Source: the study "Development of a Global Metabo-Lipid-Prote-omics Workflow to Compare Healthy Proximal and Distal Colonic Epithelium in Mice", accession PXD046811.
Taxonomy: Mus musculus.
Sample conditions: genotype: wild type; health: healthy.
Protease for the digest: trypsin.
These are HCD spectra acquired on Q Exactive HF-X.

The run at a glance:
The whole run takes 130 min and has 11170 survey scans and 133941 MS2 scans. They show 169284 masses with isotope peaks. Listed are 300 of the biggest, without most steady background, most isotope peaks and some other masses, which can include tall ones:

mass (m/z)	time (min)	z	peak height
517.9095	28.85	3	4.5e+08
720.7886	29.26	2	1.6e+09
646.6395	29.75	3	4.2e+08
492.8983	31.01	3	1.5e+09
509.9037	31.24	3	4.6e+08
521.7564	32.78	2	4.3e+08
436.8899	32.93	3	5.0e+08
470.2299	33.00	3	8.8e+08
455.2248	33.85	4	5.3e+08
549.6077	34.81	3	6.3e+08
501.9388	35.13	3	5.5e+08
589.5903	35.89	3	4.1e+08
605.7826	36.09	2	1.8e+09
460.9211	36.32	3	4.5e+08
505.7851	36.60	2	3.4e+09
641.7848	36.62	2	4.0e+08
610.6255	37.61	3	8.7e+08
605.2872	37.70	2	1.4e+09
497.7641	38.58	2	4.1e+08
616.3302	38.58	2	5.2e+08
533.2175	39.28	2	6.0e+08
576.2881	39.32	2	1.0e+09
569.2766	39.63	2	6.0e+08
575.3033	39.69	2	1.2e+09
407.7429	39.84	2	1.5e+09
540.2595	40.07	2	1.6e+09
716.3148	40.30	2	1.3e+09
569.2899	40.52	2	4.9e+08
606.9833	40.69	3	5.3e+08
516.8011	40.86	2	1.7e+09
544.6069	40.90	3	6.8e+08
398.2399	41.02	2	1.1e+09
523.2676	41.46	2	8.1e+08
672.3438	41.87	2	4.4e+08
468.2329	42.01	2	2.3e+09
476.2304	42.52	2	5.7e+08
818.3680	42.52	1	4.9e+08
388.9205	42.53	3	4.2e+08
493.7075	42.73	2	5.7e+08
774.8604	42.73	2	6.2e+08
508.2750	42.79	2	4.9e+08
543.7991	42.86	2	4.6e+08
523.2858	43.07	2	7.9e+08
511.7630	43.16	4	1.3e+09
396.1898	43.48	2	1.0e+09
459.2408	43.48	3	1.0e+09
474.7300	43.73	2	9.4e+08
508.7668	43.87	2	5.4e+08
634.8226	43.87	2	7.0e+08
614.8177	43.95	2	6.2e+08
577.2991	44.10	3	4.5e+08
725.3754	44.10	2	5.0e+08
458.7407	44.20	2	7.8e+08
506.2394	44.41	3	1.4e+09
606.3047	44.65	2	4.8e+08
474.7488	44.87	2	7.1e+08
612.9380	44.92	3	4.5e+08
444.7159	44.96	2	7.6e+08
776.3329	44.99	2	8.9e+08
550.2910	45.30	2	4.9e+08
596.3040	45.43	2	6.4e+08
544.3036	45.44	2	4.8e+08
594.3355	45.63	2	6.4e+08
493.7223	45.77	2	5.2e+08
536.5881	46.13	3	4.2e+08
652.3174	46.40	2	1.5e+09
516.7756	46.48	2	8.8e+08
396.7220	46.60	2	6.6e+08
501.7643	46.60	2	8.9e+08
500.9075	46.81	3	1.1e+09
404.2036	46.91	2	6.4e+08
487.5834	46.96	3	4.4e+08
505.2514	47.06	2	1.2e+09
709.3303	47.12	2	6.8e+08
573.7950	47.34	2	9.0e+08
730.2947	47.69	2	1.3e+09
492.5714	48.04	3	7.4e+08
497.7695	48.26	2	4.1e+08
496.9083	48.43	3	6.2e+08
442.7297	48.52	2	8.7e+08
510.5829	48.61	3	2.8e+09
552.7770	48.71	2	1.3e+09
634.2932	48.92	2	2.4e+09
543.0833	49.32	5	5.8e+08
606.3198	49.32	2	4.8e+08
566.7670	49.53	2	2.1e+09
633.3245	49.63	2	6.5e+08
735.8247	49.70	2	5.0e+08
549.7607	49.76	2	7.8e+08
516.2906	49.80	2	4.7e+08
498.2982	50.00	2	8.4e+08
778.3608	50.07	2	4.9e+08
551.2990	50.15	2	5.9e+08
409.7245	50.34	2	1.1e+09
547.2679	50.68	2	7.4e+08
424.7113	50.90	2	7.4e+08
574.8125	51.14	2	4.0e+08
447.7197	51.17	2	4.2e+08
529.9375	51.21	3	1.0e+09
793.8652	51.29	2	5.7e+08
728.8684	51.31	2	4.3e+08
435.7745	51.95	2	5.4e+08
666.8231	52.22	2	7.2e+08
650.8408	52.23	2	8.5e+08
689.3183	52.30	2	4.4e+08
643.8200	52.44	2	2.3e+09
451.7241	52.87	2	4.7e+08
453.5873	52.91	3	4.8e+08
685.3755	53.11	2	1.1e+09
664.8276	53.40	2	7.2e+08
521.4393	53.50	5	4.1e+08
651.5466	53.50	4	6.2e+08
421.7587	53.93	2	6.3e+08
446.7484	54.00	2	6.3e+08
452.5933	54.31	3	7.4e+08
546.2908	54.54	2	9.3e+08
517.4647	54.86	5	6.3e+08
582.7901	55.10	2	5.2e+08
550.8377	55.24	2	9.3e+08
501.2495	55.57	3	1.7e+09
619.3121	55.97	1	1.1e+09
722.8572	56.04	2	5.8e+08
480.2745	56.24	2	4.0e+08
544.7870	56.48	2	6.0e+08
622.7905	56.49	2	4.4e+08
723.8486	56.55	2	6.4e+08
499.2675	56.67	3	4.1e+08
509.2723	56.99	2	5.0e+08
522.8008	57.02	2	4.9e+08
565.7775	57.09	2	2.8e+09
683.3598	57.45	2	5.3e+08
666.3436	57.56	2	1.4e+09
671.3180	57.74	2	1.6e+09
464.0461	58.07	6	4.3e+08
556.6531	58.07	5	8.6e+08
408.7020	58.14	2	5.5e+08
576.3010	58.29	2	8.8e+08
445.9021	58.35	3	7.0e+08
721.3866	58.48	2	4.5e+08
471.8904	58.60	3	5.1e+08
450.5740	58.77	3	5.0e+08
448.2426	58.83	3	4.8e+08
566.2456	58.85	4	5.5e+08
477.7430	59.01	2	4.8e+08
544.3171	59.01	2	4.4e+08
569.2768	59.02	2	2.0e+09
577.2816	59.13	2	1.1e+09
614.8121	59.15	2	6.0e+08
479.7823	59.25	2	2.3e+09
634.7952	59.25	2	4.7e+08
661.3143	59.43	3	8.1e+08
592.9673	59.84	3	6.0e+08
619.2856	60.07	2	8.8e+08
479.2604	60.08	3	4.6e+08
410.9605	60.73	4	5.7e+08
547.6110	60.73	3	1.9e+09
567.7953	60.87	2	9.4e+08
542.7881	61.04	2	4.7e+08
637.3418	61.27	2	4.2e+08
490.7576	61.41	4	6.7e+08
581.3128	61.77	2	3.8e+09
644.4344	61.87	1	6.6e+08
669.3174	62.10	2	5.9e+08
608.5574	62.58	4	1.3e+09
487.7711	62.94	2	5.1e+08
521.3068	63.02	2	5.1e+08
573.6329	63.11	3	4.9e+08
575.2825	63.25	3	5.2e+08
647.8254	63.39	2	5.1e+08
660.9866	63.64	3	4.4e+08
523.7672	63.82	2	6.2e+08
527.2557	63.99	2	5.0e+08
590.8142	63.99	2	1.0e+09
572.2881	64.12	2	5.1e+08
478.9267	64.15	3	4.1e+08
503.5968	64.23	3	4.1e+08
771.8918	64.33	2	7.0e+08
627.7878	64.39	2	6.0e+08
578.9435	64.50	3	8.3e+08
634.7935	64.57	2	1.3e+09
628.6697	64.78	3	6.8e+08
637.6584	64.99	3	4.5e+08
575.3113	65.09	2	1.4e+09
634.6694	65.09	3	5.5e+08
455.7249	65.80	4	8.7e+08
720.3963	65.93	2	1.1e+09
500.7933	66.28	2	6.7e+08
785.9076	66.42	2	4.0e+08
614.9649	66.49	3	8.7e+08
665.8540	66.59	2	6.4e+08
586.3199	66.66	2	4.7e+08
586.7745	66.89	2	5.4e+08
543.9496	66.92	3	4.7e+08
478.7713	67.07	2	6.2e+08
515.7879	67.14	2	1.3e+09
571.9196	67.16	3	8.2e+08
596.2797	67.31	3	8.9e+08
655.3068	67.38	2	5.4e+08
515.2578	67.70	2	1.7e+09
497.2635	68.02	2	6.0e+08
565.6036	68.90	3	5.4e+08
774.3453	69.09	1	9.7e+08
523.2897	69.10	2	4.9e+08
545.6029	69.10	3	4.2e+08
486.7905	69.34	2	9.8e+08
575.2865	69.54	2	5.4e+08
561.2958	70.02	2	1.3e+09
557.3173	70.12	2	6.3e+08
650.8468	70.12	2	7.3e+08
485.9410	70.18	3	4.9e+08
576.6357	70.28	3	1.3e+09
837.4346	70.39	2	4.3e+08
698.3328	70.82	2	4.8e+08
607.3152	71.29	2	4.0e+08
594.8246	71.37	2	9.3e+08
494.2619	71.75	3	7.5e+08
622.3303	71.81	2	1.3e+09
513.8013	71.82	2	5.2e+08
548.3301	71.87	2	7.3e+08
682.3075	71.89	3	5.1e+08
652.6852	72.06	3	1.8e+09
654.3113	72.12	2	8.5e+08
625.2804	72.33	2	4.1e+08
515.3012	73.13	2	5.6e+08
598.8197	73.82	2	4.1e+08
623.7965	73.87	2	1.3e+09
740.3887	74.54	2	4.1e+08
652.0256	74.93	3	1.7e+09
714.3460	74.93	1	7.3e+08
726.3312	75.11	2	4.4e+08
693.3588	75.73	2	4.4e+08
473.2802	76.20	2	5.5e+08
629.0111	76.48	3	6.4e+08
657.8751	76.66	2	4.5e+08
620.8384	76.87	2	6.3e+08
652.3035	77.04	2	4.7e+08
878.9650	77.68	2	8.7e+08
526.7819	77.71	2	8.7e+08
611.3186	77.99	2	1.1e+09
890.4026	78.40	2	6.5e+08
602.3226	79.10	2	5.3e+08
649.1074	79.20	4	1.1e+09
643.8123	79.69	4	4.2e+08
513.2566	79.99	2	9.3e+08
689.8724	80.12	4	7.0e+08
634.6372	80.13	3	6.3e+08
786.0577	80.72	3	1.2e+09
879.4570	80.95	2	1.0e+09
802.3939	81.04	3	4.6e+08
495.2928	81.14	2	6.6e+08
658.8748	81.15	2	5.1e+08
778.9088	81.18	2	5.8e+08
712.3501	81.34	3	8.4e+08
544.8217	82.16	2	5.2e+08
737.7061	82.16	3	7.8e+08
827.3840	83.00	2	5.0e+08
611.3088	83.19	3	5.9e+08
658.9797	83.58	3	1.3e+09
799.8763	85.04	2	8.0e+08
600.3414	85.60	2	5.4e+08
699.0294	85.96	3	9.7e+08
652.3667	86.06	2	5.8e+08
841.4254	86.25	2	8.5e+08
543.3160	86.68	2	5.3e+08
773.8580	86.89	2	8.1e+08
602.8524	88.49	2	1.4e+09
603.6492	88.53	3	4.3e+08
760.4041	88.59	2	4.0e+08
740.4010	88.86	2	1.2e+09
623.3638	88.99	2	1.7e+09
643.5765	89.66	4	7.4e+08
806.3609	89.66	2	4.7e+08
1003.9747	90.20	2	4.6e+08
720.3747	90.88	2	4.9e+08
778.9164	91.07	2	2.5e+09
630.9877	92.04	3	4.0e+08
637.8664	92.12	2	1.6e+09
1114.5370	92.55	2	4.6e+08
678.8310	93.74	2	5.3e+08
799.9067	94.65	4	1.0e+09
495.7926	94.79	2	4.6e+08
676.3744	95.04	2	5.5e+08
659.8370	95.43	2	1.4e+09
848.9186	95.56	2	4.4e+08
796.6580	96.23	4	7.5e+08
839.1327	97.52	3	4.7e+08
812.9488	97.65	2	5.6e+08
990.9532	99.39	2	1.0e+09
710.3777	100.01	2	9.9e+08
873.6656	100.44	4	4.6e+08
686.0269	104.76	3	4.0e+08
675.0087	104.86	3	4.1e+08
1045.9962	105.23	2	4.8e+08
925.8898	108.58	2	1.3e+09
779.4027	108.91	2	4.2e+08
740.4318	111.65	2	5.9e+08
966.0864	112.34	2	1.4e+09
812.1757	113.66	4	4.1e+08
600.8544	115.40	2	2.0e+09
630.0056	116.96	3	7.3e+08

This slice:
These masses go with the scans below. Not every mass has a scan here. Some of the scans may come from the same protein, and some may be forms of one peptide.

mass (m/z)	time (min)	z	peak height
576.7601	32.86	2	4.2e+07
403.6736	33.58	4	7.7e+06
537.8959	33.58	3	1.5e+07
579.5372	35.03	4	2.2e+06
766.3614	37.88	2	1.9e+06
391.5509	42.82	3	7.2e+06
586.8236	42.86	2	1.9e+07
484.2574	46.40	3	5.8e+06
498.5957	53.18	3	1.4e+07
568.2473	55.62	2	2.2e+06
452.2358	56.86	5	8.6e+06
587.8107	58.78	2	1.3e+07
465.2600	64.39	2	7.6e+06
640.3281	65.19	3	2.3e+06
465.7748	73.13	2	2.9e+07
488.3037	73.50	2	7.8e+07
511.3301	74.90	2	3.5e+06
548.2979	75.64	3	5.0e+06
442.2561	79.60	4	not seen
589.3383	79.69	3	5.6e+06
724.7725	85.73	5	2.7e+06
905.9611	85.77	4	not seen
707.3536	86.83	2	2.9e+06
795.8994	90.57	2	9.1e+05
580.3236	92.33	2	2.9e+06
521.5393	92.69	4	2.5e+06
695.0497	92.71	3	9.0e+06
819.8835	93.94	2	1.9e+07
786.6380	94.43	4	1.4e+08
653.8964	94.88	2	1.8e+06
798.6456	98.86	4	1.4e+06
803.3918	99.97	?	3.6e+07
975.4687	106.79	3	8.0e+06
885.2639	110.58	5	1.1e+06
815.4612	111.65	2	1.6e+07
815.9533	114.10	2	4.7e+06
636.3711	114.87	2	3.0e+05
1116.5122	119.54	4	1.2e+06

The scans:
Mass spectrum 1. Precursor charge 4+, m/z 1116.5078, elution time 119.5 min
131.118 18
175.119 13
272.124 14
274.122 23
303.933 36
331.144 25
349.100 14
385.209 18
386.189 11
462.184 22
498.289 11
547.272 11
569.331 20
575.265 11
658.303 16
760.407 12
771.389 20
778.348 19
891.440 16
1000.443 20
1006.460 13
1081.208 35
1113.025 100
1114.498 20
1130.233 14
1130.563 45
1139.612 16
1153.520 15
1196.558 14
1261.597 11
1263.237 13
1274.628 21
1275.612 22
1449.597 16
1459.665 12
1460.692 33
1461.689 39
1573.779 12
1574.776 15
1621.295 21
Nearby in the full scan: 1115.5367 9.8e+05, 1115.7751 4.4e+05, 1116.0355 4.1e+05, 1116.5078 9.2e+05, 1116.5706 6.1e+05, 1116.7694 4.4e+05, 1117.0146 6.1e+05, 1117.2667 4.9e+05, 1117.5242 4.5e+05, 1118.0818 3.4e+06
Peak annotations:
  175.119 y(1) +R
  778.348 y(7)
  891.440 y(8) +L
  1006.460 y(9) +D
  1153.520 y(10) +F
  1000.443 y(17)++
  1113.025 y(19)++ +PK
  274.122 b(2) +LC[Carbamidomethyl]
  331.144 b(3) +G
  462.184 b(4) +M
  575.265 b(5) +L
  658.303 b(6)-H2O
  771.389 b(7)-H2O
  1459.665 b(26)-NH3++
  547.272 a(5)
  349.100 int(C[Carbamidomethyl]GM)
Peptide call: LC[Carbamidomethyl]GMLTLSTGPFSAC[Carbamidomethyl]HEFLDPKPFLDDC[Carbamidomethyl]VFDLC[Carbamidomethyl]VTGGER selected as M+1
How sure: 90%
Protein: Mucin-2 (Fcgbp, E9Q9C6)

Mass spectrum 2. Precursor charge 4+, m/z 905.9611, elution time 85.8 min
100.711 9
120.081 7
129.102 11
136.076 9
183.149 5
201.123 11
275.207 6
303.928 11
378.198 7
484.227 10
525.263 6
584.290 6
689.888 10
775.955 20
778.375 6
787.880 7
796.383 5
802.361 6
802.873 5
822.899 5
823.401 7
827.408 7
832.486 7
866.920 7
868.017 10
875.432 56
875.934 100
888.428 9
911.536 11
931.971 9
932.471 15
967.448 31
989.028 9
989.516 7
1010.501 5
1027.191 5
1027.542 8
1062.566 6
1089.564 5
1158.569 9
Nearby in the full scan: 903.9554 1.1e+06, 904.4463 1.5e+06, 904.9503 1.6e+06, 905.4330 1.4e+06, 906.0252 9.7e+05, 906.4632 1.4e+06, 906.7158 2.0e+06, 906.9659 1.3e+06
Peak annotations:
  275.207 y(2) +KK
  827.408 y(15)++
  875.934 y(16)++ +P
  584.290 y(16)+++
  932.471 y(17)++ +L
  989.028 y(18)++ +L
  822.899 b(16)++
  129.102 y(1)-H2O
  866.920 y(16)-H2O++
  778.375 b(15)-H2O++
  120.081 immonium F
  136.076 immonium Y
  823.401 b(16)++ iso1
Peptide call: ATKSPEEGAETPVYLALLPPDAEGPHGQFVQ[Deamidated]DKK
How sure: 25%
Competing matches: ATKSPEEGAETPVYLALLPPDAEGPHGQ[Deamidated]FVQDKK - 25%
Protein: Carbonyl reductase [NADPH] 1 (Cbr1, P48758), if the peptide is right

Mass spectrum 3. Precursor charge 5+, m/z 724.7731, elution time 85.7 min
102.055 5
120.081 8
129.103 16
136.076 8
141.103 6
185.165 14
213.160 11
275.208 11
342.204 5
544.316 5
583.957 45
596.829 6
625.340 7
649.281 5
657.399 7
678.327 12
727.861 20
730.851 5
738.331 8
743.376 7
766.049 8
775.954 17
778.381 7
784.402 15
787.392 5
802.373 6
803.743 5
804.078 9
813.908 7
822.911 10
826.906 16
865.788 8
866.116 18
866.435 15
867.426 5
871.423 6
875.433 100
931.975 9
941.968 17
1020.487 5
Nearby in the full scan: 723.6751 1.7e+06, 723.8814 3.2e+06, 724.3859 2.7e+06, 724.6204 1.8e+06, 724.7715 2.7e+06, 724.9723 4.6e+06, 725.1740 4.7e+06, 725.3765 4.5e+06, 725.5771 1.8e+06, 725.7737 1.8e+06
Peak annotations:
  275.208 y(2) +KK
  778.381 y(14)++
  826.906 y(15)++ +P
  875.433 y(16)++ +P
  583.957 y(16)+++
  931.975 y(17)++ +L
  871.423 b(9)
  730.851 b(14)++
  787.392 b(15)++ +L
  822.911 b(16)++ +A
  129.103 y(1)-H2O
  866.435 y(16)-H2O++
  813.908 b(16)-H2O++
  544.316 int(PVYLA)
  657.399 int(PVYLAL)
  102.055 immonium E
  120.081 immonium F
  136.076 immonium Y
Peptide call: ATKSPEEGAETPVYLALLPPDAEGPHGQFVQDKK
How sure: 90%
Protein: Carbonyl reductase [NADPH] 1 (Cbr1, P48758)

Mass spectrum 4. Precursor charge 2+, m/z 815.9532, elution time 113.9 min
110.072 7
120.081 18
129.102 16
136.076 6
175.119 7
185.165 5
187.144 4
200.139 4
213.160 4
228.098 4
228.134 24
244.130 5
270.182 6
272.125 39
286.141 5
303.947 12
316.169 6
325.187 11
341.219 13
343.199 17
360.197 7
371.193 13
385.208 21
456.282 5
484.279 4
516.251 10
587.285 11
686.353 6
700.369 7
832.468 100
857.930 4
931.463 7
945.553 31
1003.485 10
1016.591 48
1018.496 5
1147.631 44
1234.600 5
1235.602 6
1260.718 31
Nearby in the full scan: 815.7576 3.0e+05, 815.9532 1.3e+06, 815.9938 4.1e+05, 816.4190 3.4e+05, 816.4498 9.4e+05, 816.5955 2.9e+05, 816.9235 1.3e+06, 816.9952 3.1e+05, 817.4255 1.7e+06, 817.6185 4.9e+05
Peak annotations:
  175.119 y(1) +R
  360.197 y(4) +AGG
  832.468 y(8)
  945.553 y(9) +L
  1016.591 y(10) +A
  1147.631 y(11) +M
  1260.718 y(12) +L
  272.125 b(3) +VN[Deamidated]G
  371.193 b(4) +V
  484.279 b(5) +L
  686.353 b(7) +MA
  244.130 a(3)
  343.199 a(4)
  456.282 a(5)
  185.165 int(VL-CO)
  213.160 int(VL)
  270.182 int(GVL)
  316.169 int(LMA)
  385.208 int(N[Deamidated]GVL)
  136.076 immonium Y
Peptide call: VN[Deamidated]GVLMALPVYLAGGR
How sure: 98%
Protein: Mucin-2 (Fcgbp, E9Q9C6)

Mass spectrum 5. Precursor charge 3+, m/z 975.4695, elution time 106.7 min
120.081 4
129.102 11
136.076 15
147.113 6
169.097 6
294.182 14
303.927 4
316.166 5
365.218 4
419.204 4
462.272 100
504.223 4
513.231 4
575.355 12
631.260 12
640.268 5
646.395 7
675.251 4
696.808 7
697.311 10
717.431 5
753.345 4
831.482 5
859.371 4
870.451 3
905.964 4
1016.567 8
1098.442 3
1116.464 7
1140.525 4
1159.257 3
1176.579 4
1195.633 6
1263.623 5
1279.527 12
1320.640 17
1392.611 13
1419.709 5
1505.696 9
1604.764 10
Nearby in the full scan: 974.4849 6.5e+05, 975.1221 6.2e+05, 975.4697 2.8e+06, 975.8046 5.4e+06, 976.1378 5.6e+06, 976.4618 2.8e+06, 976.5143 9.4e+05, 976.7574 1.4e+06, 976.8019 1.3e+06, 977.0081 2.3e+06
Peak annotations:
  147.113 y(1) +K
  294.182 y(2) +F
  365.218 y(3) +A
  462.272 y(4) +P
  575.355 y(5) +L
  646.395 y(6) +A
  717.431 y(7) +A
  831.482 y(8) +N
  1176.579 y(11) +C[Carbamidomethyl]GQ
  1263.623 y(12) +S
  1320.640 y(13) +G
  1419.709 y(14) +V
  419.204 b(3) +RFD
  697.311 b(5) +FM
  1116.464 b(9)
  1279.527 b(10) +Y
  640.268 b(10)++
  1392.611 b(11) +L
  696.808 b(11)++
  1505.696 b(12) +L
  753.345 b(12)++
  1604.764 b(13) +V
  129.102 y(1)-H2O
  631.260 b(10)-H2O++
  169.097 int(PA)
  316.166 int(PAF)
  120.081 immonium F
  136.076 immonium Y
Peptide call: RFDFMGTC[Carbamidomethyl]TYLLVGSC[Carbamidomethyl]GQNAALPAFK
How sure: 99%
Protein: Mucin-2 (Fcgbp, E9Q9C6)

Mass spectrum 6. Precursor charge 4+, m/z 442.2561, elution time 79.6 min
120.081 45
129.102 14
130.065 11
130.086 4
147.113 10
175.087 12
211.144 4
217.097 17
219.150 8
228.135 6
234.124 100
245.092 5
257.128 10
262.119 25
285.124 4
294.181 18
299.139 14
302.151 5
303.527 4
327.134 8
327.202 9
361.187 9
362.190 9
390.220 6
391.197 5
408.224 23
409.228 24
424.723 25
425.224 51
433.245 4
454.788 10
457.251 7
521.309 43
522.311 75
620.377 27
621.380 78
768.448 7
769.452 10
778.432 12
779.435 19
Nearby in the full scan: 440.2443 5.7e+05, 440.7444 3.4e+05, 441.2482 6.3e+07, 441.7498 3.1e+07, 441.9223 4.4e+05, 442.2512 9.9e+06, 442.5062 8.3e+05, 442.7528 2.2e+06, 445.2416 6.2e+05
Peak annotations:
  457.251 y(4)
  454.788 y(8)++
  303.527 y(8)+++
Peptide call: DVC[Carbamidomethyl]KELLPLIKPQGR
How sure: 60%
Protein: Carbonyl reductase [NADPH] 1 (Cbr1, P48758), if the peptide is right
Looks chimeric with: NFVINFK, 2+, precursor 441.25. Ions: y(1) 147.113, b(2) 262.119, y(2) 294.181, b(3) 361.187, y(3) 408.224, y(4) 521.309, y(5) 620.377

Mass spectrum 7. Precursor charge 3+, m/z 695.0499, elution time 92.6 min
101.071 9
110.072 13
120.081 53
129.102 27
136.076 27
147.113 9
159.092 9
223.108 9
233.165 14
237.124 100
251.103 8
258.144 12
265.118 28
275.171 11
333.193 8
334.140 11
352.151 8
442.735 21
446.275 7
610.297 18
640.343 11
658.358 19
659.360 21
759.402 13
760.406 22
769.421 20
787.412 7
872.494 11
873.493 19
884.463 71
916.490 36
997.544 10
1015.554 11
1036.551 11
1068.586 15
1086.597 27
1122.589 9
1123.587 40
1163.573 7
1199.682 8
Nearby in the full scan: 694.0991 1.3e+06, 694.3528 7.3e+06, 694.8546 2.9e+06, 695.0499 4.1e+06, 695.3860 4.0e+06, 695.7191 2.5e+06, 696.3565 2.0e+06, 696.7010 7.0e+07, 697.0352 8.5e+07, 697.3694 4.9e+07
Peak annotations:
  147.113 y(1) +K
  275.171 y(2) +Q
  640.343 y(5) +HLD
  787.412 y(6) +F
  884.463 y(7) +P
  442.735 y(7)++
  997.544 y(8) +L
  1068.586 y(9) +A
  769.421 b(7)
  916.490 b(8) +F
  1015.554 b(9) +V
  1086.597 b(10) +A
  1199.682 b(11) +L
  129.102 y(1)-H2O
  258.144 y(2)-NH3
  334.140 int(GEF)
  610.297 int(PFHLD)
  101.071 immonium Q
  110.072 immonium H
  120.081 immonium F
Peptide call: KLQVNGEFVALPFHLDQK
How sure: 99%
Protein: Mucin-2 (Fcgbp, E9Q9C6)

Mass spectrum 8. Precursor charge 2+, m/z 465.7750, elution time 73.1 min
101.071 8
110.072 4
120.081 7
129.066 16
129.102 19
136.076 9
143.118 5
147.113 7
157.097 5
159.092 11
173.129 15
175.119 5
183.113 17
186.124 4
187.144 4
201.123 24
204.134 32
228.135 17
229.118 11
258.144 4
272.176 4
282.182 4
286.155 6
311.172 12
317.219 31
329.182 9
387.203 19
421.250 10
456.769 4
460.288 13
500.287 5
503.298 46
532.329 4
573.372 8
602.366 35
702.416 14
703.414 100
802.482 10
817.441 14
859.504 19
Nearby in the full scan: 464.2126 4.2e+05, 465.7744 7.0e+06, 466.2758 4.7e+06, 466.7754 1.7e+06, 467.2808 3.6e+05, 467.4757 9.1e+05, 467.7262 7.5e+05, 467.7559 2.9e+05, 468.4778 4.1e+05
Peak annotations:
  147.113 y(1) +K
  204.134 y(2) +G
  317.219 y(3) +L
  503.298 y(4) +W
  602.366 y(5) +V
  703.414 y(6) +T
  802.482 y(7) +V
  859.504 y(8) +G
  129.066 b(2) +AG
  228.135 b(3) +V
  329.182 b(4) +T
  129.102 y(1)-H2O
  186.124 y(2)-H2O
  421.250 y(8)-H2O++
  311.172 b(4)-H2O
  101.071 a(2)
  456.769 precursor-H2O++
  157.097 int(GV)
  173.129 int(VT-CO)
  183.113 int(VT-H2O)
  201.123 int(VT)
  258.144 int(GVT)
  286.155 int(VW)
  387.203 int(TVW)
  500.287 int(TVWL)
  159.092 immonium W
Peptide call: AGVTVWLGK
How sure: 99%
Protein: Mucin-2 (Fcgbp, E9Q9C6)

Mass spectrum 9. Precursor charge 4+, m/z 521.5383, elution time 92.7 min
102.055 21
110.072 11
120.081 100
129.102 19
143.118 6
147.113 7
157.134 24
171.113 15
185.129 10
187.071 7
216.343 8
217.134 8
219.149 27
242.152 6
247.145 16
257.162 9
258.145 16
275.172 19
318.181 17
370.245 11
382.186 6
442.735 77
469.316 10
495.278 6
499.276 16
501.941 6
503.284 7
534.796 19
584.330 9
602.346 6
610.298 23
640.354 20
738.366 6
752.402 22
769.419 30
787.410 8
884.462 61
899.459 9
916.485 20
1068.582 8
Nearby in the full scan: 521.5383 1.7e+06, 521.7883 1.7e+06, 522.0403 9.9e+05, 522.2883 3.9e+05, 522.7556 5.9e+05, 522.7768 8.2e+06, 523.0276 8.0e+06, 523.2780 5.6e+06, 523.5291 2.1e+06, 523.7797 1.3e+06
The same neutral mass as scan 7, at another charge and at about the same time. Shared peaks include that scan's b(7), b(8), y(1), y(2), y(6), y(7), y(7)++ and y(9).
Peak annotations:
  147.113 y(1) +K
  275.172 y(2) +Q
  503.284 y(4) +LD
  787.410 y(6) +FH
  884.462 y(7) +P
  442.735 y(7)++
  499.276 y(8)++ +L
  1068.582 y(9) +A
  534.796 y(9)++
  584.330 y(10)++ +V
  370.245 b(3) +KLQ
  469.316 b(4) +V
  769.419 b(7) +NGE
  916.485 b(8) +F
  129.102 y(1)-H2O
  257.162 y(2)-H2O
  258.145 y(2)-NH3
  752.402 b(7)-NH3
  899.459 b(8)-NH3
  143.118 int(VA-CO)
  157.134 int(AL-CO)
  171.113 int(VA)
  185.129 int(AL)
  187.071 int(GE)
  219.149 int(FV-CO)
  242.152 int(LQ)
  247.145 int(FV)
  318.181 int(FVA)
  382.186 int(PFH)
  610.298 int(PFHLD)
  102.055 immonium E
  110.072 immonium H
  120.081 immonium F
Peptide call: KLQVNGEFVALPFHLDQK
How sure: 99%
Protein: Mucin-2 (Fcgbp, E9Q9C6)

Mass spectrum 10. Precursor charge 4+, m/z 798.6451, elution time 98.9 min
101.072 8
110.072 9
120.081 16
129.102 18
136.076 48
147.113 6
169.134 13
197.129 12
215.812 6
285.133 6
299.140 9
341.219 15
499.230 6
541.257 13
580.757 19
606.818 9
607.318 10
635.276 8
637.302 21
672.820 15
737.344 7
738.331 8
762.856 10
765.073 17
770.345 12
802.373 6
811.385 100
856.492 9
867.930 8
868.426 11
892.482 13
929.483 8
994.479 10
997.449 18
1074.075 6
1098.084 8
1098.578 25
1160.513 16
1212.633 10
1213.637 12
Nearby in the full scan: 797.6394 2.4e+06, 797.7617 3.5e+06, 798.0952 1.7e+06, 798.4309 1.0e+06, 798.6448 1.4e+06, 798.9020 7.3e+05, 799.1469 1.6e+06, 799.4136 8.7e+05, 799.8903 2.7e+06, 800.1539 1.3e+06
Peak annotations:
  147.113 y(1) +K
  762.856 y(14)++
  811.385 y(15)++ +P
  541.257 y(15)+++
  867.930 y(16)++ +L
  997.449 b(10)
  1160.513 b(11) +Y
  129.102 y(1)-H2O
  802.373 y(15)-H2O++
  169.134 int(PV-CO)
  197.129 int(PV)
  101.072 immonium Q
  110.072 immonium H
  120.081 immonium F
  136.076 immonium Y
  868.426 y(16)++ iso1
Peptide call: SPEEGAETPVYLALLPPDAEGPHGQFVQDK
How sure: 60%
Protein: Carbonyl reductase [NADPH] 1 (Cbr1, P48758), if the peptide is right

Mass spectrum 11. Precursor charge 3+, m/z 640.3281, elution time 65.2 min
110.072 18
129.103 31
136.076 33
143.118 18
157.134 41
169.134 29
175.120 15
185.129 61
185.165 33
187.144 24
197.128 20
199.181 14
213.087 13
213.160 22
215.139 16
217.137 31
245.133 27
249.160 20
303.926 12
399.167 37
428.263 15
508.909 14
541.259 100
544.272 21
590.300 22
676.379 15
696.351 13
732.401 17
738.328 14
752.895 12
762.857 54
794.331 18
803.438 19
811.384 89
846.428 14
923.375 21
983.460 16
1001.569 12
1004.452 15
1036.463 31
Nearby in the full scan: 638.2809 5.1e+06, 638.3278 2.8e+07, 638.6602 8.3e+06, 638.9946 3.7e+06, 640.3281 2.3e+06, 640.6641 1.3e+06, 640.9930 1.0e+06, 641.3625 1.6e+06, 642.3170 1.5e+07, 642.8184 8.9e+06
Peak annotations:
  245.133 y(4)++
  762.857 y(14)++
  811.384 y(15)++ +P
  541.259 y(15)+++
  185.129 b(2) +AL
  129.103 y(1)-H2O
  846.428 b(9)-H2O
  157.134 a(2)
  110.072 immonium H
Peptide call: ALLPPDAEGPHGQFVQDK
How sure: 60%
Protein: Carbonyl reductase [NADPH] 1 (Cbr1, P48758), if the peptide is right

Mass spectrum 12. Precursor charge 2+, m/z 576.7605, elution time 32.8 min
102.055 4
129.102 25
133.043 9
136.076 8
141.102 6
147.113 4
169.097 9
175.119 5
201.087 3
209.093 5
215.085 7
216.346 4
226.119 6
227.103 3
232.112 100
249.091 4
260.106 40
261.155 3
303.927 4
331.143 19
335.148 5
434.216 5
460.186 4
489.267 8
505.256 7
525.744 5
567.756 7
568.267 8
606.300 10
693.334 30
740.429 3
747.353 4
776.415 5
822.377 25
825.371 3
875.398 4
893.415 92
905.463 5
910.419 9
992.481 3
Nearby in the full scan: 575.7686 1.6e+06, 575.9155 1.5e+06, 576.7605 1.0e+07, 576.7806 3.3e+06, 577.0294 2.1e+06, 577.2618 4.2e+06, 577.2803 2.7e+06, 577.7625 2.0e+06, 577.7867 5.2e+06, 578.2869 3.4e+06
Peak annotations:
  175.119 y(1) +R
  335.148 y(2) +C[Carbamidomethyl]
  434.216 y(3) +V
  505.256 y(4) +A
  606.300 y(5) +T
  693.334 y(6) +S
  822.377 y(7) +E
  893.415 y(8) +A
  992.481 y(9) +V
  260.106 b(2) +C[Carbamidomethyl]V
  331.143 b(3) +A
  460.186 b(4) +E
  875.398 y(8)-H2O
  133.043 a(1)
  232.112 a(2)
  567.756 precursor-H2O++
  201.087 int(AE)
  102.055 immonium E
Peptide call: C[Carbamidomethyl]VAESTAVC[Carbamidomethyl]R
How sure: 99%
Protein: Mucin-2 (Fcgbp, E9Q9C6)

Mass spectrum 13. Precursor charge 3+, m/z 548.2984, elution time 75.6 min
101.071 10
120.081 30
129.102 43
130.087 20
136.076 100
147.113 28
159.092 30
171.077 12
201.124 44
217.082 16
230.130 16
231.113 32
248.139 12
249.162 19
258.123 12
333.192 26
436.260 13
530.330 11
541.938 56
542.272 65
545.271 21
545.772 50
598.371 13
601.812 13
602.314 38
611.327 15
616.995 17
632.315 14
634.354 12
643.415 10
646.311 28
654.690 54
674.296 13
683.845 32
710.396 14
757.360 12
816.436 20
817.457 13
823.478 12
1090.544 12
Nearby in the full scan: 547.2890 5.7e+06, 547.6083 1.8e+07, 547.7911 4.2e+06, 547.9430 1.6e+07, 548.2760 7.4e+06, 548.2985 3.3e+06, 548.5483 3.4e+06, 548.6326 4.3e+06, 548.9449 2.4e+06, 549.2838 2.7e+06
Peak annotations:
  147.113 y(1) +K
  816.436 y(8)
  634.354 b(12)++
  129.102 y(1)-H2O
  130.087 y(1)-NH3
Peptide call: VNGVDTKLPVMLDGGK
How sure: 60%
Protein: Mucin-2 (Fcgbp, E9Q9C6), if the peptide is right

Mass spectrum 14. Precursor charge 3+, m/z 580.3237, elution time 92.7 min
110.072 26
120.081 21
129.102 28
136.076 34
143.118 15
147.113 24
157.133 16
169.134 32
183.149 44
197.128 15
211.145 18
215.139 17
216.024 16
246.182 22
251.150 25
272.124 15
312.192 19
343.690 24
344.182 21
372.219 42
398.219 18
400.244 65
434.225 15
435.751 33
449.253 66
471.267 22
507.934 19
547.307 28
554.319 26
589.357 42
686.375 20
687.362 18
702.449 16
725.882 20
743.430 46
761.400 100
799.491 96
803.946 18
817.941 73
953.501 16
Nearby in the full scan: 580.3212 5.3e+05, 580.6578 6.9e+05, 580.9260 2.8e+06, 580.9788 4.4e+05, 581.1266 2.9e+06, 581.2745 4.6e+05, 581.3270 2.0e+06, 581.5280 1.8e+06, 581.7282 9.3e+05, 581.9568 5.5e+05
Peak annotations: none made
Peptide call: unassigned

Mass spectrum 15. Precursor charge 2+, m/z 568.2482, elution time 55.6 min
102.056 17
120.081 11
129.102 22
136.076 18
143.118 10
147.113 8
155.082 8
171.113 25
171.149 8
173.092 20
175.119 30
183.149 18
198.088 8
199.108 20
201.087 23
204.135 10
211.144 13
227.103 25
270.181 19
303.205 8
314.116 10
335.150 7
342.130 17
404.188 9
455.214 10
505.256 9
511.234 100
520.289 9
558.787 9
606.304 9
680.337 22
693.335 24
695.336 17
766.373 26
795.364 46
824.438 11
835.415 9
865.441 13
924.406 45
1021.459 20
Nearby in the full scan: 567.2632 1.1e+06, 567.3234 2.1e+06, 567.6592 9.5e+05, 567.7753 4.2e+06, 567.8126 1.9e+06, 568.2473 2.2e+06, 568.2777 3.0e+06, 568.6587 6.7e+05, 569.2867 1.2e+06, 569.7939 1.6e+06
Peak annotations:
  175.119 y(1) +R
  335.150 y(2) +C[Carbamidomethyl]
  505.256 y(4) +AV
  606.304 y(5) +T
  693.335 y(6) +S
  314.116 b(3) +C[Pyro-carbamidomethyl]VA
  102.056 immonium E
Peptide call: C[Pyro-carbamidomethyl]VAESTAVC[Carbamidomethyl]R
How sure: 40%
Protein: Mucin-2 (Fcgbp, E9Q9C6), if the peptide is right

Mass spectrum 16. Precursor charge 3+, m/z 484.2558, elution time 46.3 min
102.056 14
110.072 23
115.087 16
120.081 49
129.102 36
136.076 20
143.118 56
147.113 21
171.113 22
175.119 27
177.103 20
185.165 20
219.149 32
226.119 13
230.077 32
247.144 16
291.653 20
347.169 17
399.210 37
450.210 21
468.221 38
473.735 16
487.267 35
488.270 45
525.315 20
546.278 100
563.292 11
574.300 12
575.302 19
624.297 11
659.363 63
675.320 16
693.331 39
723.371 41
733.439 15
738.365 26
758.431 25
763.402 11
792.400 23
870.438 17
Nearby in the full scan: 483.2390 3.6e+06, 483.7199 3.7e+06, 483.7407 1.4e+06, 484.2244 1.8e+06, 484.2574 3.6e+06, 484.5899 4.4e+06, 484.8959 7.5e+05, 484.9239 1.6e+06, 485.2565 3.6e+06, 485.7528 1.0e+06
Peak annotations:
  175.119 y(1) +R
  399.210 y(3) +SH
  546.278 y(4) +F
  659.363 y(5) +L
  758.431 y(6) +V
  468.221 b(5)
  693.331 b(7) +PQ
  347.169 b(7)++
  792.400 b(8) +V
  450.210 b(5)-H2O
  675.320 b(7)-H2O
  226.119 int(PQ)
  110.072 immonium H
  120.081 immonium F
Peptide call: ASHTAPQVLFSHR
How sure: 99%
Protein: Actin-related protein 2/3 complex subunit 2 (Arpc2, Q9CVB6)

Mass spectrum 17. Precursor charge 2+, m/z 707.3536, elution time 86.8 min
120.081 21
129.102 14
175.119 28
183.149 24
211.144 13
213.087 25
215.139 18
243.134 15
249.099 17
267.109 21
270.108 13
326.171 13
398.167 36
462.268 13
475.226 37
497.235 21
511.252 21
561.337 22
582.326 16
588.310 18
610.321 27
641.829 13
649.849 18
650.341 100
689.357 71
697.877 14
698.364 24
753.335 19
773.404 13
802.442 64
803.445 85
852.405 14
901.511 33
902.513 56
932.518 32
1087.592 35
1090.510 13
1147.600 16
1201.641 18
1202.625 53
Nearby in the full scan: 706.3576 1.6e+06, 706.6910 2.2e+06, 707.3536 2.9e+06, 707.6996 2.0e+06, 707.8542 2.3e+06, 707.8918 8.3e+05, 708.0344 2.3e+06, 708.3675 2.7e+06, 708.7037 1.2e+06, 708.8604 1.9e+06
Peak annotations:
  1147.600 y(10)
  267.109 b(2) +EH
  129.102 y(1)-H2O
  249.099 b(2)-H2O
Peptide call: EHSSWDLLGLEK
How sure: 60%
Protein: Receptor-type tyrosine-protein phosphatase F (Ptprf, A2A8L5), if the peptide is right
Looks chimeric with: KTESIDVMDAVGSNIVVSTR, 3+, precursor 707.70. Ions: y(1) 175.119, y(4) 462.268, y(5) 561.337, b(7) 773.404, y(9) 932.518, b(10) 1090.510

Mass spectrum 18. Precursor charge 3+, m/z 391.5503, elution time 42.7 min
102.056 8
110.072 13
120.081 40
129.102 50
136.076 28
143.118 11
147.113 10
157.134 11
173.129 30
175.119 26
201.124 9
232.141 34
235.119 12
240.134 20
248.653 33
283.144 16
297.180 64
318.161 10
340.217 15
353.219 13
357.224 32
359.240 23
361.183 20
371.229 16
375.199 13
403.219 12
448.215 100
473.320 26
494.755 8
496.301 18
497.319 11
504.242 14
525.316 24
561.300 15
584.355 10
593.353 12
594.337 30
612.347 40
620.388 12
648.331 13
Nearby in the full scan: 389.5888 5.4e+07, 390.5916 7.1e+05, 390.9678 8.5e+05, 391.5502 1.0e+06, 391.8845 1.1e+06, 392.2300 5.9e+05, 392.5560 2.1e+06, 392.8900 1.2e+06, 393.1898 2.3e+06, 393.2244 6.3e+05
Peak annotations:
  175.119 y(1) +R
  232.141 y(2) +G
  361.183 y(3) +E
  448.215 y(4) +S
  561.300 y(5) +L
  648.331 y(6) +S
  357.224 b(3) +SRL
  525.316 b(5) +PA
  612.347 b(6) +S
  594.337 b(6)-H2O
  497.319 a(5)
  584.355 a(6)
  102.056 immonium E
Peptide call: SRLPASLSEGR
How sure: 99%
Protein: Mucin-2 (Fcgbp, E9Q9C6)

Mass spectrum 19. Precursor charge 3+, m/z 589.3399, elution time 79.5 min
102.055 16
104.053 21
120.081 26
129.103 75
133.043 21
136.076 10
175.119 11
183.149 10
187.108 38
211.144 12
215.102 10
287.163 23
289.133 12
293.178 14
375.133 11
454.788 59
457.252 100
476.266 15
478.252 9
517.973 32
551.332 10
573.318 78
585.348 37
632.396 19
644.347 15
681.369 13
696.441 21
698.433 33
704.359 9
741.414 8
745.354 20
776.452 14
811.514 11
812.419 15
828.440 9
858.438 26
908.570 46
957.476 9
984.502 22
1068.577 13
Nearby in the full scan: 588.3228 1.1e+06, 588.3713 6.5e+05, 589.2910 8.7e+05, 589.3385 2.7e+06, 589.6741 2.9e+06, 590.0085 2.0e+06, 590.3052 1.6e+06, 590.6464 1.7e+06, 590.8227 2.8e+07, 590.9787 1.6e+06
Peak annotations:
  175.119 y(1) +R
  457.252 y(4) +PQG
  585.348 y(5) +K
  293.178 y(5)++
  698.433 y(6) +I
  811.514 y(7) +L
  908.570 y(8) +P
  454.788 y(8)++
  632.396 y(11)++ +ELL
  696.441 y(12)++ +K
  776.452 y(13)++ +C[Carbamidomethyl]
  517.973 y(13)+++
  215.102 b(2) +DV
  375.133 b(3) +C[Carbamidomethyl]
  745.354 b(6) +KEL
  858.438 b(7) +L
  478.252 b(8)++ +P
  1068.577 b(9) +L
  187.108 a(2)
  183.149 int(LP-CO)
  211.144 int(LP)
  289.133 int(C[Carbamidomethyl]K)
  102.055 immonium E
  133.043 immonium C(cam)
Peptide call: DVC[Carbamidomethyl]KELLPLIKPQGR
How sure: 99%
Protein: Carbonyl reductase [NADPH] 1 (Cbr1, P48758)

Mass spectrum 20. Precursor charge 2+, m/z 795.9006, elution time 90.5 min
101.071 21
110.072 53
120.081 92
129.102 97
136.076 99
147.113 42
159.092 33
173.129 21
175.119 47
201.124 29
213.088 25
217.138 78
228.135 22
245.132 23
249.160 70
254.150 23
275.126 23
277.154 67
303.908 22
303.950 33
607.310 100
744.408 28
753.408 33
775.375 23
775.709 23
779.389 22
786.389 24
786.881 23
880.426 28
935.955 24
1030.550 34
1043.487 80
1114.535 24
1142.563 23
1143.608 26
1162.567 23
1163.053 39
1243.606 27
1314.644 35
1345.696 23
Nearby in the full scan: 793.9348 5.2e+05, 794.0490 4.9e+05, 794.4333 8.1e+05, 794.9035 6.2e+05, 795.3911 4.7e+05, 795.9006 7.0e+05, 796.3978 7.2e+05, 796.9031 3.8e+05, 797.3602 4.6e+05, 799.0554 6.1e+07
Peak annotations:
  147.113 y(1) +K
  607.310 y(5)
  880.426 y(7) +C[Carbamidomethyl]I
  1043.487 y(8) +Y
  1142.563 y(9) +V
  1243.606 y(10) +T
  1314.644 y(11) +A
  277.154 b(2) +LY
  129.102 y(1)-H2O
  249.160 a(2)
  173.129 int(TV-CO)
  201.124 int(TV)
  120.081 immonium F
  136.076 immonium Y
Peptide call: LYATVYC[Carbamidomethyl]IPFSEK
How sure: 99%
Protein: Ubiquitin-like modifier-activating enzyme 6 (Uba6, Q8C7R4)

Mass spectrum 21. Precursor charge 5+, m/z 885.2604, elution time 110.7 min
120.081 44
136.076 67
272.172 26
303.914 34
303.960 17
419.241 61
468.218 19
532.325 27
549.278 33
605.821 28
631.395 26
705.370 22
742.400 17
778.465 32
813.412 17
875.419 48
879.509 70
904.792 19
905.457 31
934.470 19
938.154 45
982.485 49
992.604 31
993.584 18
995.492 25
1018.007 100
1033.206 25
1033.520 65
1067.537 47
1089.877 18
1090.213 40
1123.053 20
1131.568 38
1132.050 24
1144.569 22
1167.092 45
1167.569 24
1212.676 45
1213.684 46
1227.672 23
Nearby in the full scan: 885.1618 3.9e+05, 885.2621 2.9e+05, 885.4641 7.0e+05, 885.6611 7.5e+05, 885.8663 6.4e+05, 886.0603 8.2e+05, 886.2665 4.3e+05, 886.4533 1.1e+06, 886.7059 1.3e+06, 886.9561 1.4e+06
Peak annotations:
  272.172 y(2) +PR
  419.241 y(3) +F
  532.325 y(4) +L
  631.395 y(5) +V
  778.465 y(6) +F
  879.509 y(7) +T
  992.604 y(8) +I
  1212.676 y(10) +GY
  468.218 b(5)
  904.792 b(25)+++
  1089.877 b(31)+++
  120.081 immonium F
  136.076 immonium Y
  1090.213 b(31)+++ iso1
  1213.684 y(10) iso1
Peptide call: ASHTAPQVLFSHREPPLELKDTDAAVGDNIGYITFVLFPR
How sure: 90%
Protein: Actin-related protein 2/3 complex subunit 2 (Arpc2, Q9CVB6)

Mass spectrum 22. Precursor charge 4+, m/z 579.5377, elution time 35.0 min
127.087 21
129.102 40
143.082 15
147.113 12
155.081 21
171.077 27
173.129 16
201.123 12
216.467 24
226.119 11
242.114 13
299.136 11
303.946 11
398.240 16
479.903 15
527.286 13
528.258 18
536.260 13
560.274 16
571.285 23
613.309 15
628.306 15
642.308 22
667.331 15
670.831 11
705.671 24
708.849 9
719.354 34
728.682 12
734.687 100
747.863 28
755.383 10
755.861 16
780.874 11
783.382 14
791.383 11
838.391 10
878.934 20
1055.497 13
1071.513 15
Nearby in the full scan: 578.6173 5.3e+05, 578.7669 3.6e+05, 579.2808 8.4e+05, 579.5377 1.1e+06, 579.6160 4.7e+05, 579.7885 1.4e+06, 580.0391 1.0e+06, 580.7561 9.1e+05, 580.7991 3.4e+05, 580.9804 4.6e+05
Peak annotations:
  147.113 y(1) +K
  398.240 y(4) +GPP
  527.286 y(5) +E
  642.308 y(6) +D
  708.849 y(13)++
  878.934 y(16)++ +PKD
  667.331 y(18)+++ +DK
  705.671 y(19)+++ +D
  734.687 y(20)+++ +S
  201.123 b(2) +LS
  780.874 b(14)++
  129.102 y(1)-H2O
  173.129 a(2)
Peptide call: LSDDKPKDSKSEETLDEGPPK
How sure: 99%
Protein: Peptidyl-prolyl cis-trans isomerase FKBP3 (Fkbp3, Q62446)

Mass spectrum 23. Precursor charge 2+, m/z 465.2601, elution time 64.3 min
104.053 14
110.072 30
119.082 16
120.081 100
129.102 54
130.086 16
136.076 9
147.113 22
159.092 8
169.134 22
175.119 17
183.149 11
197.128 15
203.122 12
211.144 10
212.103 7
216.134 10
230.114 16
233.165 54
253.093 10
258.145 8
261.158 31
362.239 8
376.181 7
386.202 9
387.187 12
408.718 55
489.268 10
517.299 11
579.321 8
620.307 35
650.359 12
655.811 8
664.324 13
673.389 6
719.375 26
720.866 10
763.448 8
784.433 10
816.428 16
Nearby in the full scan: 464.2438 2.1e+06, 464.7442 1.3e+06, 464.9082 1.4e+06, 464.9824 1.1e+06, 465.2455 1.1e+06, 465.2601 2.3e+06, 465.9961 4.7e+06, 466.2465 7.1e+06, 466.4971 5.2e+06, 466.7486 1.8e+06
Peak annotations:
  147.113 y(1) +K
  261.158 y(3) +GG
  376.181 y(4) +D
  489.268 y(5) +L
  620.307 y(6) +M
  719.375 y(7) +V
  816.428 y(8) +P
  408.718 y(8)++
  211.144 b(2) +LP
  129.102 y(1)-H2O
  130.086 y(1)-NH3
  183.149 a(2)
  104.053 immonium M
Peptide call: LPVMLDGGK
How sure: 99%
Protein: Mucin-2 (Fcgbp, E9Q9C6)

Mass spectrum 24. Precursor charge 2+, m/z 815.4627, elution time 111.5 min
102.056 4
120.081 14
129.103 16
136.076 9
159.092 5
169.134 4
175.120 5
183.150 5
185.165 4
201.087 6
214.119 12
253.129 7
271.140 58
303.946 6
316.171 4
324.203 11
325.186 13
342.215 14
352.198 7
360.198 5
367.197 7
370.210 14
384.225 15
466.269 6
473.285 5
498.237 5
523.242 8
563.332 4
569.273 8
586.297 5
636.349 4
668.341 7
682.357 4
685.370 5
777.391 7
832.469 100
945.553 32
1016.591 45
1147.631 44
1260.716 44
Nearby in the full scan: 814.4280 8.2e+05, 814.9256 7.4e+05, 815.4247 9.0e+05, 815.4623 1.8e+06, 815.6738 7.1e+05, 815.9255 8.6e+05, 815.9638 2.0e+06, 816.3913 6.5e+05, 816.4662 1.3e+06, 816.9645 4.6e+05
Against scan 4, the neutral mass is about 0.98 Da lighter. Recurring here: scan 4's y(1), y(4), y(8), y(9), y(10), y(11) and y(12). Moved by the same mass: that scan's b(3) to 271.140, b(4) to 370.210, b(7) to 685.370.
Peak annotations:
  175.120 y(1) +R
  360.198 y(4) +AGG
  473.285 y(5) +L
  636.349 y(6) +Y
  832.469 y(8) +PV
  945.553 y(9) +L
  1016.591 y(10) +A
  1147.631 y(11) +M
  1260.716 y(12) +L
  214.119 b(2) +VN
  271.140 b(3) +G
  370.210 b(4) +V
  685.370 b(7) +LMA
  253.129 b(3)-H2O
  352.198 b(4)-H2O
  466.269 b(5)-NH3
  668.341 b(7)-NH3
  342.215 a(4)
  316.171 int(LMA)
  384.225 int(NGVL)
  136.076 immonium Y
Peptide call: VNGVLMALPVYLAGGR
How sure: 99%
Protein: Mucin-2 (Fcgbp, E9Q9C6)

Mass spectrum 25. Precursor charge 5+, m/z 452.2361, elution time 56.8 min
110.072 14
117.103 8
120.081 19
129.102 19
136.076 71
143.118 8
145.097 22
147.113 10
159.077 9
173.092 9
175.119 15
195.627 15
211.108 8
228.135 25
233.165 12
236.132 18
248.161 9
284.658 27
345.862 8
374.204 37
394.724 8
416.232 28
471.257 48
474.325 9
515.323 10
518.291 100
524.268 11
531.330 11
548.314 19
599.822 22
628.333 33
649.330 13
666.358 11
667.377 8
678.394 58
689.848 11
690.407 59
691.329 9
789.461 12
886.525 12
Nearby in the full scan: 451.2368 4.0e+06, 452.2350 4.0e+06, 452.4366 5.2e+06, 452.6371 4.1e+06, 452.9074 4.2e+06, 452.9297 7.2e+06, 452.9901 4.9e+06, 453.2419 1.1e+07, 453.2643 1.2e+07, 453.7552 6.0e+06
Peak annotations:
  175.119 y(1) +R
  195.627 y(3)++ +SK
  666.358 y(5) +FE
  689.848 y(11)++
  173.092 b(2) +TA
  649.330 y(5)-NH3
  524.268 b(10)-NH3++
  145.097 a(2)
  110.072 immonium H
  120.081 immonium F
  136.076 immonium Y
Peptide call: TANKDHLVNAYNHLFESKR
How sure: 90%
Protein: Peptidyl-prolyl cis-trans isomerase FKBP3 (Fkbp3, Q62446)

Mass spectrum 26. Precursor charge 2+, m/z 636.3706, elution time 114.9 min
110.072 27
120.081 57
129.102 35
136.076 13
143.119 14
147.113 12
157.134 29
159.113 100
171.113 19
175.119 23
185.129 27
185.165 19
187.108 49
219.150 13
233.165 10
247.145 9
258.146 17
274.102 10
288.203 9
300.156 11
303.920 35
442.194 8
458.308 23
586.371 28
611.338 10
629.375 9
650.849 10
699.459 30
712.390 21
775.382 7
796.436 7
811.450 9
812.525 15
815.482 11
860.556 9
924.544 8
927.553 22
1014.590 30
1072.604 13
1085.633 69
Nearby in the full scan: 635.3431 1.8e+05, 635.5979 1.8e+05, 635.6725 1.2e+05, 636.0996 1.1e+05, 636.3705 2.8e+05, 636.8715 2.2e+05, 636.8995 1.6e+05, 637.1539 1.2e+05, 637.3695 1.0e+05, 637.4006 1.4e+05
Peak annotations:
  175.119 y(1) +R
  288.203 y(2) +L
  458.308 y(4) +GL
  586.371 y(5) +Q
  699.459 y(6) +L
  812.525 y(7) +L
  927.553 y(8) +D
  1014.590 y(9) +S
  1085.633 y(10) +A
  187.108 b(2) +SV
  258.146 b(3) +A
  442.194 b(5)-H2O
  159.113 a(2)
  143.119 int(VA-CO)
  171.113 int(VA)
  274.102 int(ASD)
Peptide call: SVASDLLQGLLR
How sure: 99%
Protein: ATP-dependent RNA helicase homolog DQX1 (Dqx1, Q924H9)

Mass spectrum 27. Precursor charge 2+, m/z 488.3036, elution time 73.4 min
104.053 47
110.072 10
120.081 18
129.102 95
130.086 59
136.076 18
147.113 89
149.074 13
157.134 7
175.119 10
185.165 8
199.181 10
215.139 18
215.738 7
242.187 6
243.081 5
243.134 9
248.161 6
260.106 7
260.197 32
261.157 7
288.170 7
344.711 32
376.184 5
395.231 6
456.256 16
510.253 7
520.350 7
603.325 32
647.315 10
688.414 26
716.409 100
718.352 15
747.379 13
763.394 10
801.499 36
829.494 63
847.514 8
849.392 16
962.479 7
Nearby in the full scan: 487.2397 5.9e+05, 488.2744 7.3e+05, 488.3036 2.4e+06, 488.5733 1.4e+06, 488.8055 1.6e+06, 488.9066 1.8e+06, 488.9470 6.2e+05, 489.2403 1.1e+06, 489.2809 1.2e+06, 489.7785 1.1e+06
Peak annotations:
  147.113 y(1) +K
  260.197 y(2) +L
  520.350 y(4) +FL
  456.256 b(4)
  603.325 b(5) +F
  716.409 b(6) +L
  829.494 b(7) +L
  129.102 y(1)-H2O
  130.086 y(1)-NH3
  242.187 y(2)-H2O
  157.134 a(2)
  688.414 a(6)
  801.499 a(7)
  376.184 int(DFL)
  120.081 immonium F
Peptide call: ALRDFLLK
How sure: 99%
Protein: Carbonyl reductase [NADPH] 1 (Cbr1, P48758)
Looks chimeric with: MQELLMAHDFTK, 3+, precursor 488.57. Ions: y(2) 248.161, b(2) 260.106, y(3) 395.231, y(4) 510.253, y(5) 647.315, y(6) 718.352, y(7) 849.392, y(8) 962.479

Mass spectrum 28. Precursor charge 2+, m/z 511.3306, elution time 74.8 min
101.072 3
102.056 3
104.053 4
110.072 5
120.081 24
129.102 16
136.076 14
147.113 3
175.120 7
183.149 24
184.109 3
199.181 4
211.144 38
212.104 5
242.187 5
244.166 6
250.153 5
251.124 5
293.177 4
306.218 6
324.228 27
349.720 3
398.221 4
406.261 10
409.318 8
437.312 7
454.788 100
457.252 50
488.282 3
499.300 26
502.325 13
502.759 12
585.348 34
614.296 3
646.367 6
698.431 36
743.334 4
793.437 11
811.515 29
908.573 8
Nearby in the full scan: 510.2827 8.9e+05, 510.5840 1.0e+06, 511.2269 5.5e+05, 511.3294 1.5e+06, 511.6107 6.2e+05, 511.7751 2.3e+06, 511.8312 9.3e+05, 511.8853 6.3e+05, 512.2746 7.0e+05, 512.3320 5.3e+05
Compared with scan 19, the neutral mass is about 744.35 Da lighter. Shared peaks include scan 19's y(1), y(4), y(5), y(5)++, y(6), y(7), y(8) and y(8)++. Shifted by that mass: that scan's b(9) to 324.228 (b(3) here).
Peak annotations:
  175.120 y(1) +R
  457.252 y(4) +PQG
  585.348 y(5) +K
  293.177 y(5)++
  698.431 y(6) +I
  349.720 y(6)++
  811.515 y(7) +L
  406.261 y(7)++
  908.573 y(8) +P
  454.788 y(8)++
  211.144 b(2) +LP
  324.228 b(3) +L
  437.312 b(4) +I
  306.218 b(3)-H2O
  183.149 a(2)
  409.318 a(4)
  502.325 precursor-H2O++
  242.187 int(IK)
  101.072 immonium Q
Peptide call: LPLIKPQGR
How sure: 99%
Protein: Carbonyl reductase [NADPH] 1 (Cbr1, P48758)

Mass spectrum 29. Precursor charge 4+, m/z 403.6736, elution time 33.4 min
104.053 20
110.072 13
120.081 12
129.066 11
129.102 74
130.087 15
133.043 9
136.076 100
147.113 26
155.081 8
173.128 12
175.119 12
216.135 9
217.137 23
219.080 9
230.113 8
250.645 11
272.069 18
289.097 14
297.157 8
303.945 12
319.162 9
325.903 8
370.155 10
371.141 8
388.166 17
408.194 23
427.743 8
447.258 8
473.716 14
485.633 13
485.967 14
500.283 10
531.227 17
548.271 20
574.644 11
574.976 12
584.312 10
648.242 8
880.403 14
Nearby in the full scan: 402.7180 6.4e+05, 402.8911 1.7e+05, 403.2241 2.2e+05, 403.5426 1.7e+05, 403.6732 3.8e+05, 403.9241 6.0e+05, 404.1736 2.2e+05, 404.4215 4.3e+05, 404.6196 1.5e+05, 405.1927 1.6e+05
Peak annotations:
  147.113 y(1) +K
  319.162 y(3) +GD
  447.258 y(4) +K
  584.312 y(5) +H
  408.194 y(7)++ +C[Carbamidomethyl]A
  473.716 y(8)++ +M
  531.227 y(9)++ +D
  289.097 b(2) +QC[Carbamidomethyl]
  388.166 b(3) +V
  129.102 y(1)-H2O
  130.087 y(1)-NH3
  272.069 b(2)-NH3
  370.155 b(3)-H2O
  371.141 b(3)-NH3
  648.242 b(5)-H2O
  104.053 immonium M
  110.072 immonium H
  133.043 immonium C(cam)
  136.076 immonium Y
Peptide call: QC[Carbamidomethyl]VYDMC[Carbamidomethyl]AHKGDK
How sure: 99%
Protein: Mucin-2 (Fcgbp, E9Q9C6)

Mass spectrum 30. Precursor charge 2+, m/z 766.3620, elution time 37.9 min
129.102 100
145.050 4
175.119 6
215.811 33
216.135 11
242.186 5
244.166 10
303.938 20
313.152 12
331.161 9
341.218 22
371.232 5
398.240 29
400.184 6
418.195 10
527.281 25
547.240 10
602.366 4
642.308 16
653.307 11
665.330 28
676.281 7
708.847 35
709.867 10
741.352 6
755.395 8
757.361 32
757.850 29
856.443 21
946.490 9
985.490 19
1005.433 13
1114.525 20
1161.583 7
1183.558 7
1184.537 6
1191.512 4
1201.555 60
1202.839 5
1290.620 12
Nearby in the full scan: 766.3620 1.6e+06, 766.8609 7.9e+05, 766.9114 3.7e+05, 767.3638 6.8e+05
Compared with scan 22, this peptide measures about 783.41 Da lighter. Recurring here: scan 22's y(4), y(5), y(6) and y(13)++.
Peak annotations:
  244.166 y(2) +PK
  341.218 y(3) +P
  398.240 y(4) +G
  527.281 y(5) +E
  642.308 y(6) +D
  755.395 y(7) +L
  856.443 y(8) +T
  985.490 y(9) +E
  1114.525 y(10) +E
  1201.555 y(11) +S
  665.330 y(12)++ +K
  708.847 y(13)++ +S
  331.161 b(3) +DSK
  418.195 b(4) +S
  547.240 b(5) +E
  676.281 b(6) +E
  1005.433 b(9) +TLD
  1191.512 b(11) +EG
  129.102 y(1)-H2O
  1183.558 y(11)-H2O
  1184.537 y(11)-NH3
  313.152 b(3)-H2O
  400.184 b(4)-H2O
  757.361 precursor-H2O++
  757.850 precursor-NH3++
  216.135 int(SK)
Peptide call: DSKSEETLDEGPPK
How sure: 99%
Protein: Peptidyl-prolyl cis-trans isomerase FKBP3 (Fkbp3, Q62446)

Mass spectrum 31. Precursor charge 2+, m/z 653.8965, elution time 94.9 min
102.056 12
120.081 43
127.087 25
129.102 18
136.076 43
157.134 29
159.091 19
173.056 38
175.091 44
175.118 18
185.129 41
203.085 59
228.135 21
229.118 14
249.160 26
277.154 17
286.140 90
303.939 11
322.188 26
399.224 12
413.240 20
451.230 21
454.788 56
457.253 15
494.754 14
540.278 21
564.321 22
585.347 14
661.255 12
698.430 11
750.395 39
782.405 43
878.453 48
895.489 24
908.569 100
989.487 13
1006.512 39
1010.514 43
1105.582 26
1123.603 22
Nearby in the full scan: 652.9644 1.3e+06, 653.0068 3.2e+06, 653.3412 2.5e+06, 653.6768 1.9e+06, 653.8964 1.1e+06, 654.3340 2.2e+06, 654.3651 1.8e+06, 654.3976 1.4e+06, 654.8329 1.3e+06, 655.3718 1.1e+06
Compared with scan 28, this peptide measures about 285.13 Da heavier. Shared peaks include scan 28's y(1), y(4), y(5), y(6), y(8) and y(8)++.
Peak annotations:
  175.118 y(1) +R
  457.253 y(4) +PQG
  585.347 y(5) +K
  698.430 y(6) +I
  908.569 y(8) +PL
  454.788 y(8)++
  173.056 b(1) +[Carbamyl]-E
  286.140 b(2) +L
  399.224 b(3) +L
  102.056 immonium E
Peptide call: [Carbamyl]-ELLPLIKPQGR
How sure: 90%
Protein: Carbonyl reductase [NADPH] 1 (Cbr1, P48758)

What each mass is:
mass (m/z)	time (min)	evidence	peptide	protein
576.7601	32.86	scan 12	C[Carbamidomethyl]VAESTAVC[Carbamidomethyl]R	Fcgbp
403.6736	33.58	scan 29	QC[Carbamidomethyl]VYDMC[Carbamidomethyl]AHKGDK	Fcgbp
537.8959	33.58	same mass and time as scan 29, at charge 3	QC[Carbamidomethyl]VYDMC[Carbamidomethyl]AHKGDK	Fcgbp
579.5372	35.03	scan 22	LSDDKPKDSKSEETLDEGPPK	Fkbp3
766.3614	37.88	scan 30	DSKSEETLDEGPPK	Fkbp3
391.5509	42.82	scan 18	SRLPASLSEGR	Fcgbp
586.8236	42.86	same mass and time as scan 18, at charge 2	SRLPASLSEGR	Fcgbp
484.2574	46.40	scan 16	ASHTAPQVLFSHR	Arpc2
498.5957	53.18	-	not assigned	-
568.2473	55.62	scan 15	C[Pyro-carbamidomethyl]VAESTAVC[Carbamidomethyl]R (only a guess)	Fcgbp, if the peptide is right
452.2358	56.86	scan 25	TANKDHLVNAYNHLFESKR	Fkbp3
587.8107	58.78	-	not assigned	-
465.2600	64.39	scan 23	LPVMLDGGK	Fcgbp
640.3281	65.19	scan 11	ALLPPDAEGPHGQFVQDK (uncertain)	Cbr1, if the peptide is right
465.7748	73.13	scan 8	AGVTVWLGK	Fcgbp
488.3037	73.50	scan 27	ALRDFLLK	Cbr1
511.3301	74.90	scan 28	LPLIKPQGR	Cbr1
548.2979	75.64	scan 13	VNGVDTKLPVMLDGGK (uncertain)	Fcgbp, if the peptide is right
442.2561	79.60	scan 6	DVC[Carbamidomethyl]KELLPLIKPQGR (uncertain)	Cbr1, if the peptide is right
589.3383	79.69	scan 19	DVC[Carbamidomethyl]KELLPLIKPQGR	Cbr1
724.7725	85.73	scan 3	ATKSPEEGAETPVYLALLPPDAEGPHGQFVQDKK	Cbr1
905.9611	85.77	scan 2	ATKSPEEGAETPVYLALLPPDAEGPHGQFVQ[Deamidated]DKK (only a guess)	Cbr1, if the peptide is right
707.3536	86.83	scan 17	EHSSWDLLGLEK (uncertain)	Ptprf, if the peptide is right
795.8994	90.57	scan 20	LYATVYC[Carbamidomethyl]IPFSEK	Uba6
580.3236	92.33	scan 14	not assigned	-
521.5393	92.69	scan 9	KLQVNGEFVALPFHLDQK	Fcgbp
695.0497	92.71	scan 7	KLQVNGEFVALPFHLDQK	Fcgbp
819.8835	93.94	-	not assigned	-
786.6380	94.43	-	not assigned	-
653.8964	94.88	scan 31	[Carbamyl]-ELLPLIKPQGR	Cbr1
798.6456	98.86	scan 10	SPEEGAETPVYLALLPPDAEGPHGQFVQDK (uncertain)	Cbr1, if the peptide is right
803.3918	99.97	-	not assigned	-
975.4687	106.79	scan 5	RFDFMGTC[Carbamidomethyl]TYLLVGSC[Carbamidomethyl]GQNAALPAFK	Fcgbp
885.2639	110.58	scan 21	ASHTAPQVLFSHREPPLELKDTDAAVGDNIGYITFVLFPR	Arpc2
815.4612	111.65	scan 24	VNGVLMALPVYLAGGR	Fcgbp
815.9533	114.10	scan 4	VN[Deamidated]GVLMALPVYLAGGR	Fcgbp
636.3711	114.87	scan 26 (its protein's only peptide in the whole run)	SVASDLLQGLLR	Dqx1 (rests on one peptide)
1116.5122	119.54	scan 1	LC[Carbamidomethyl]GMLTLSTGPFSAC[Carbamidomethyl]HEFLDPKPFLDDC[Carbamidomethyl]VFDLC[Carbamidomethyl]VTGGER selected as M+1	Fcgbp

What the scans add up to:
- Scans 1, 4, 5, 7, 8, 9, 12, 18, 23, 24 and 29: 9 peptides of Mucin-2 (Fcgbp, E9Q9C6). These scans cover residues 48-57, 141-151, 257-295, 463-488, 922-930, 1336-1351, 1730-1747, 2253-2265 and 2522-2530 of its 2583 residues. Scans 13 and 15 may belong here too.
- Scans 3, 19, 27, 28 and 31: 5 peptides of Carbonyl reductase [NADPH] 1 (Cbr1, P48758). These scans cover residues 72-79, 120-134 and 240-273 of its 277 residues. Scans 2, 6, 10 and 11 may belong here too.
- Scans 16 and 21: 2 peptides of Actin-related protein 2/3 complex subunit 2 (Arpc2, Q9CVB6). These scans cover residues 191-230 of its 300 residues.
- Scans 22, 25 and 30: 3 peptides of Peptidyl-prolyl cis-trans isomerase FKBP3 (Fkbp3, Q62446). These scans cover residues 53-71 and 90-110 of its 224 residues.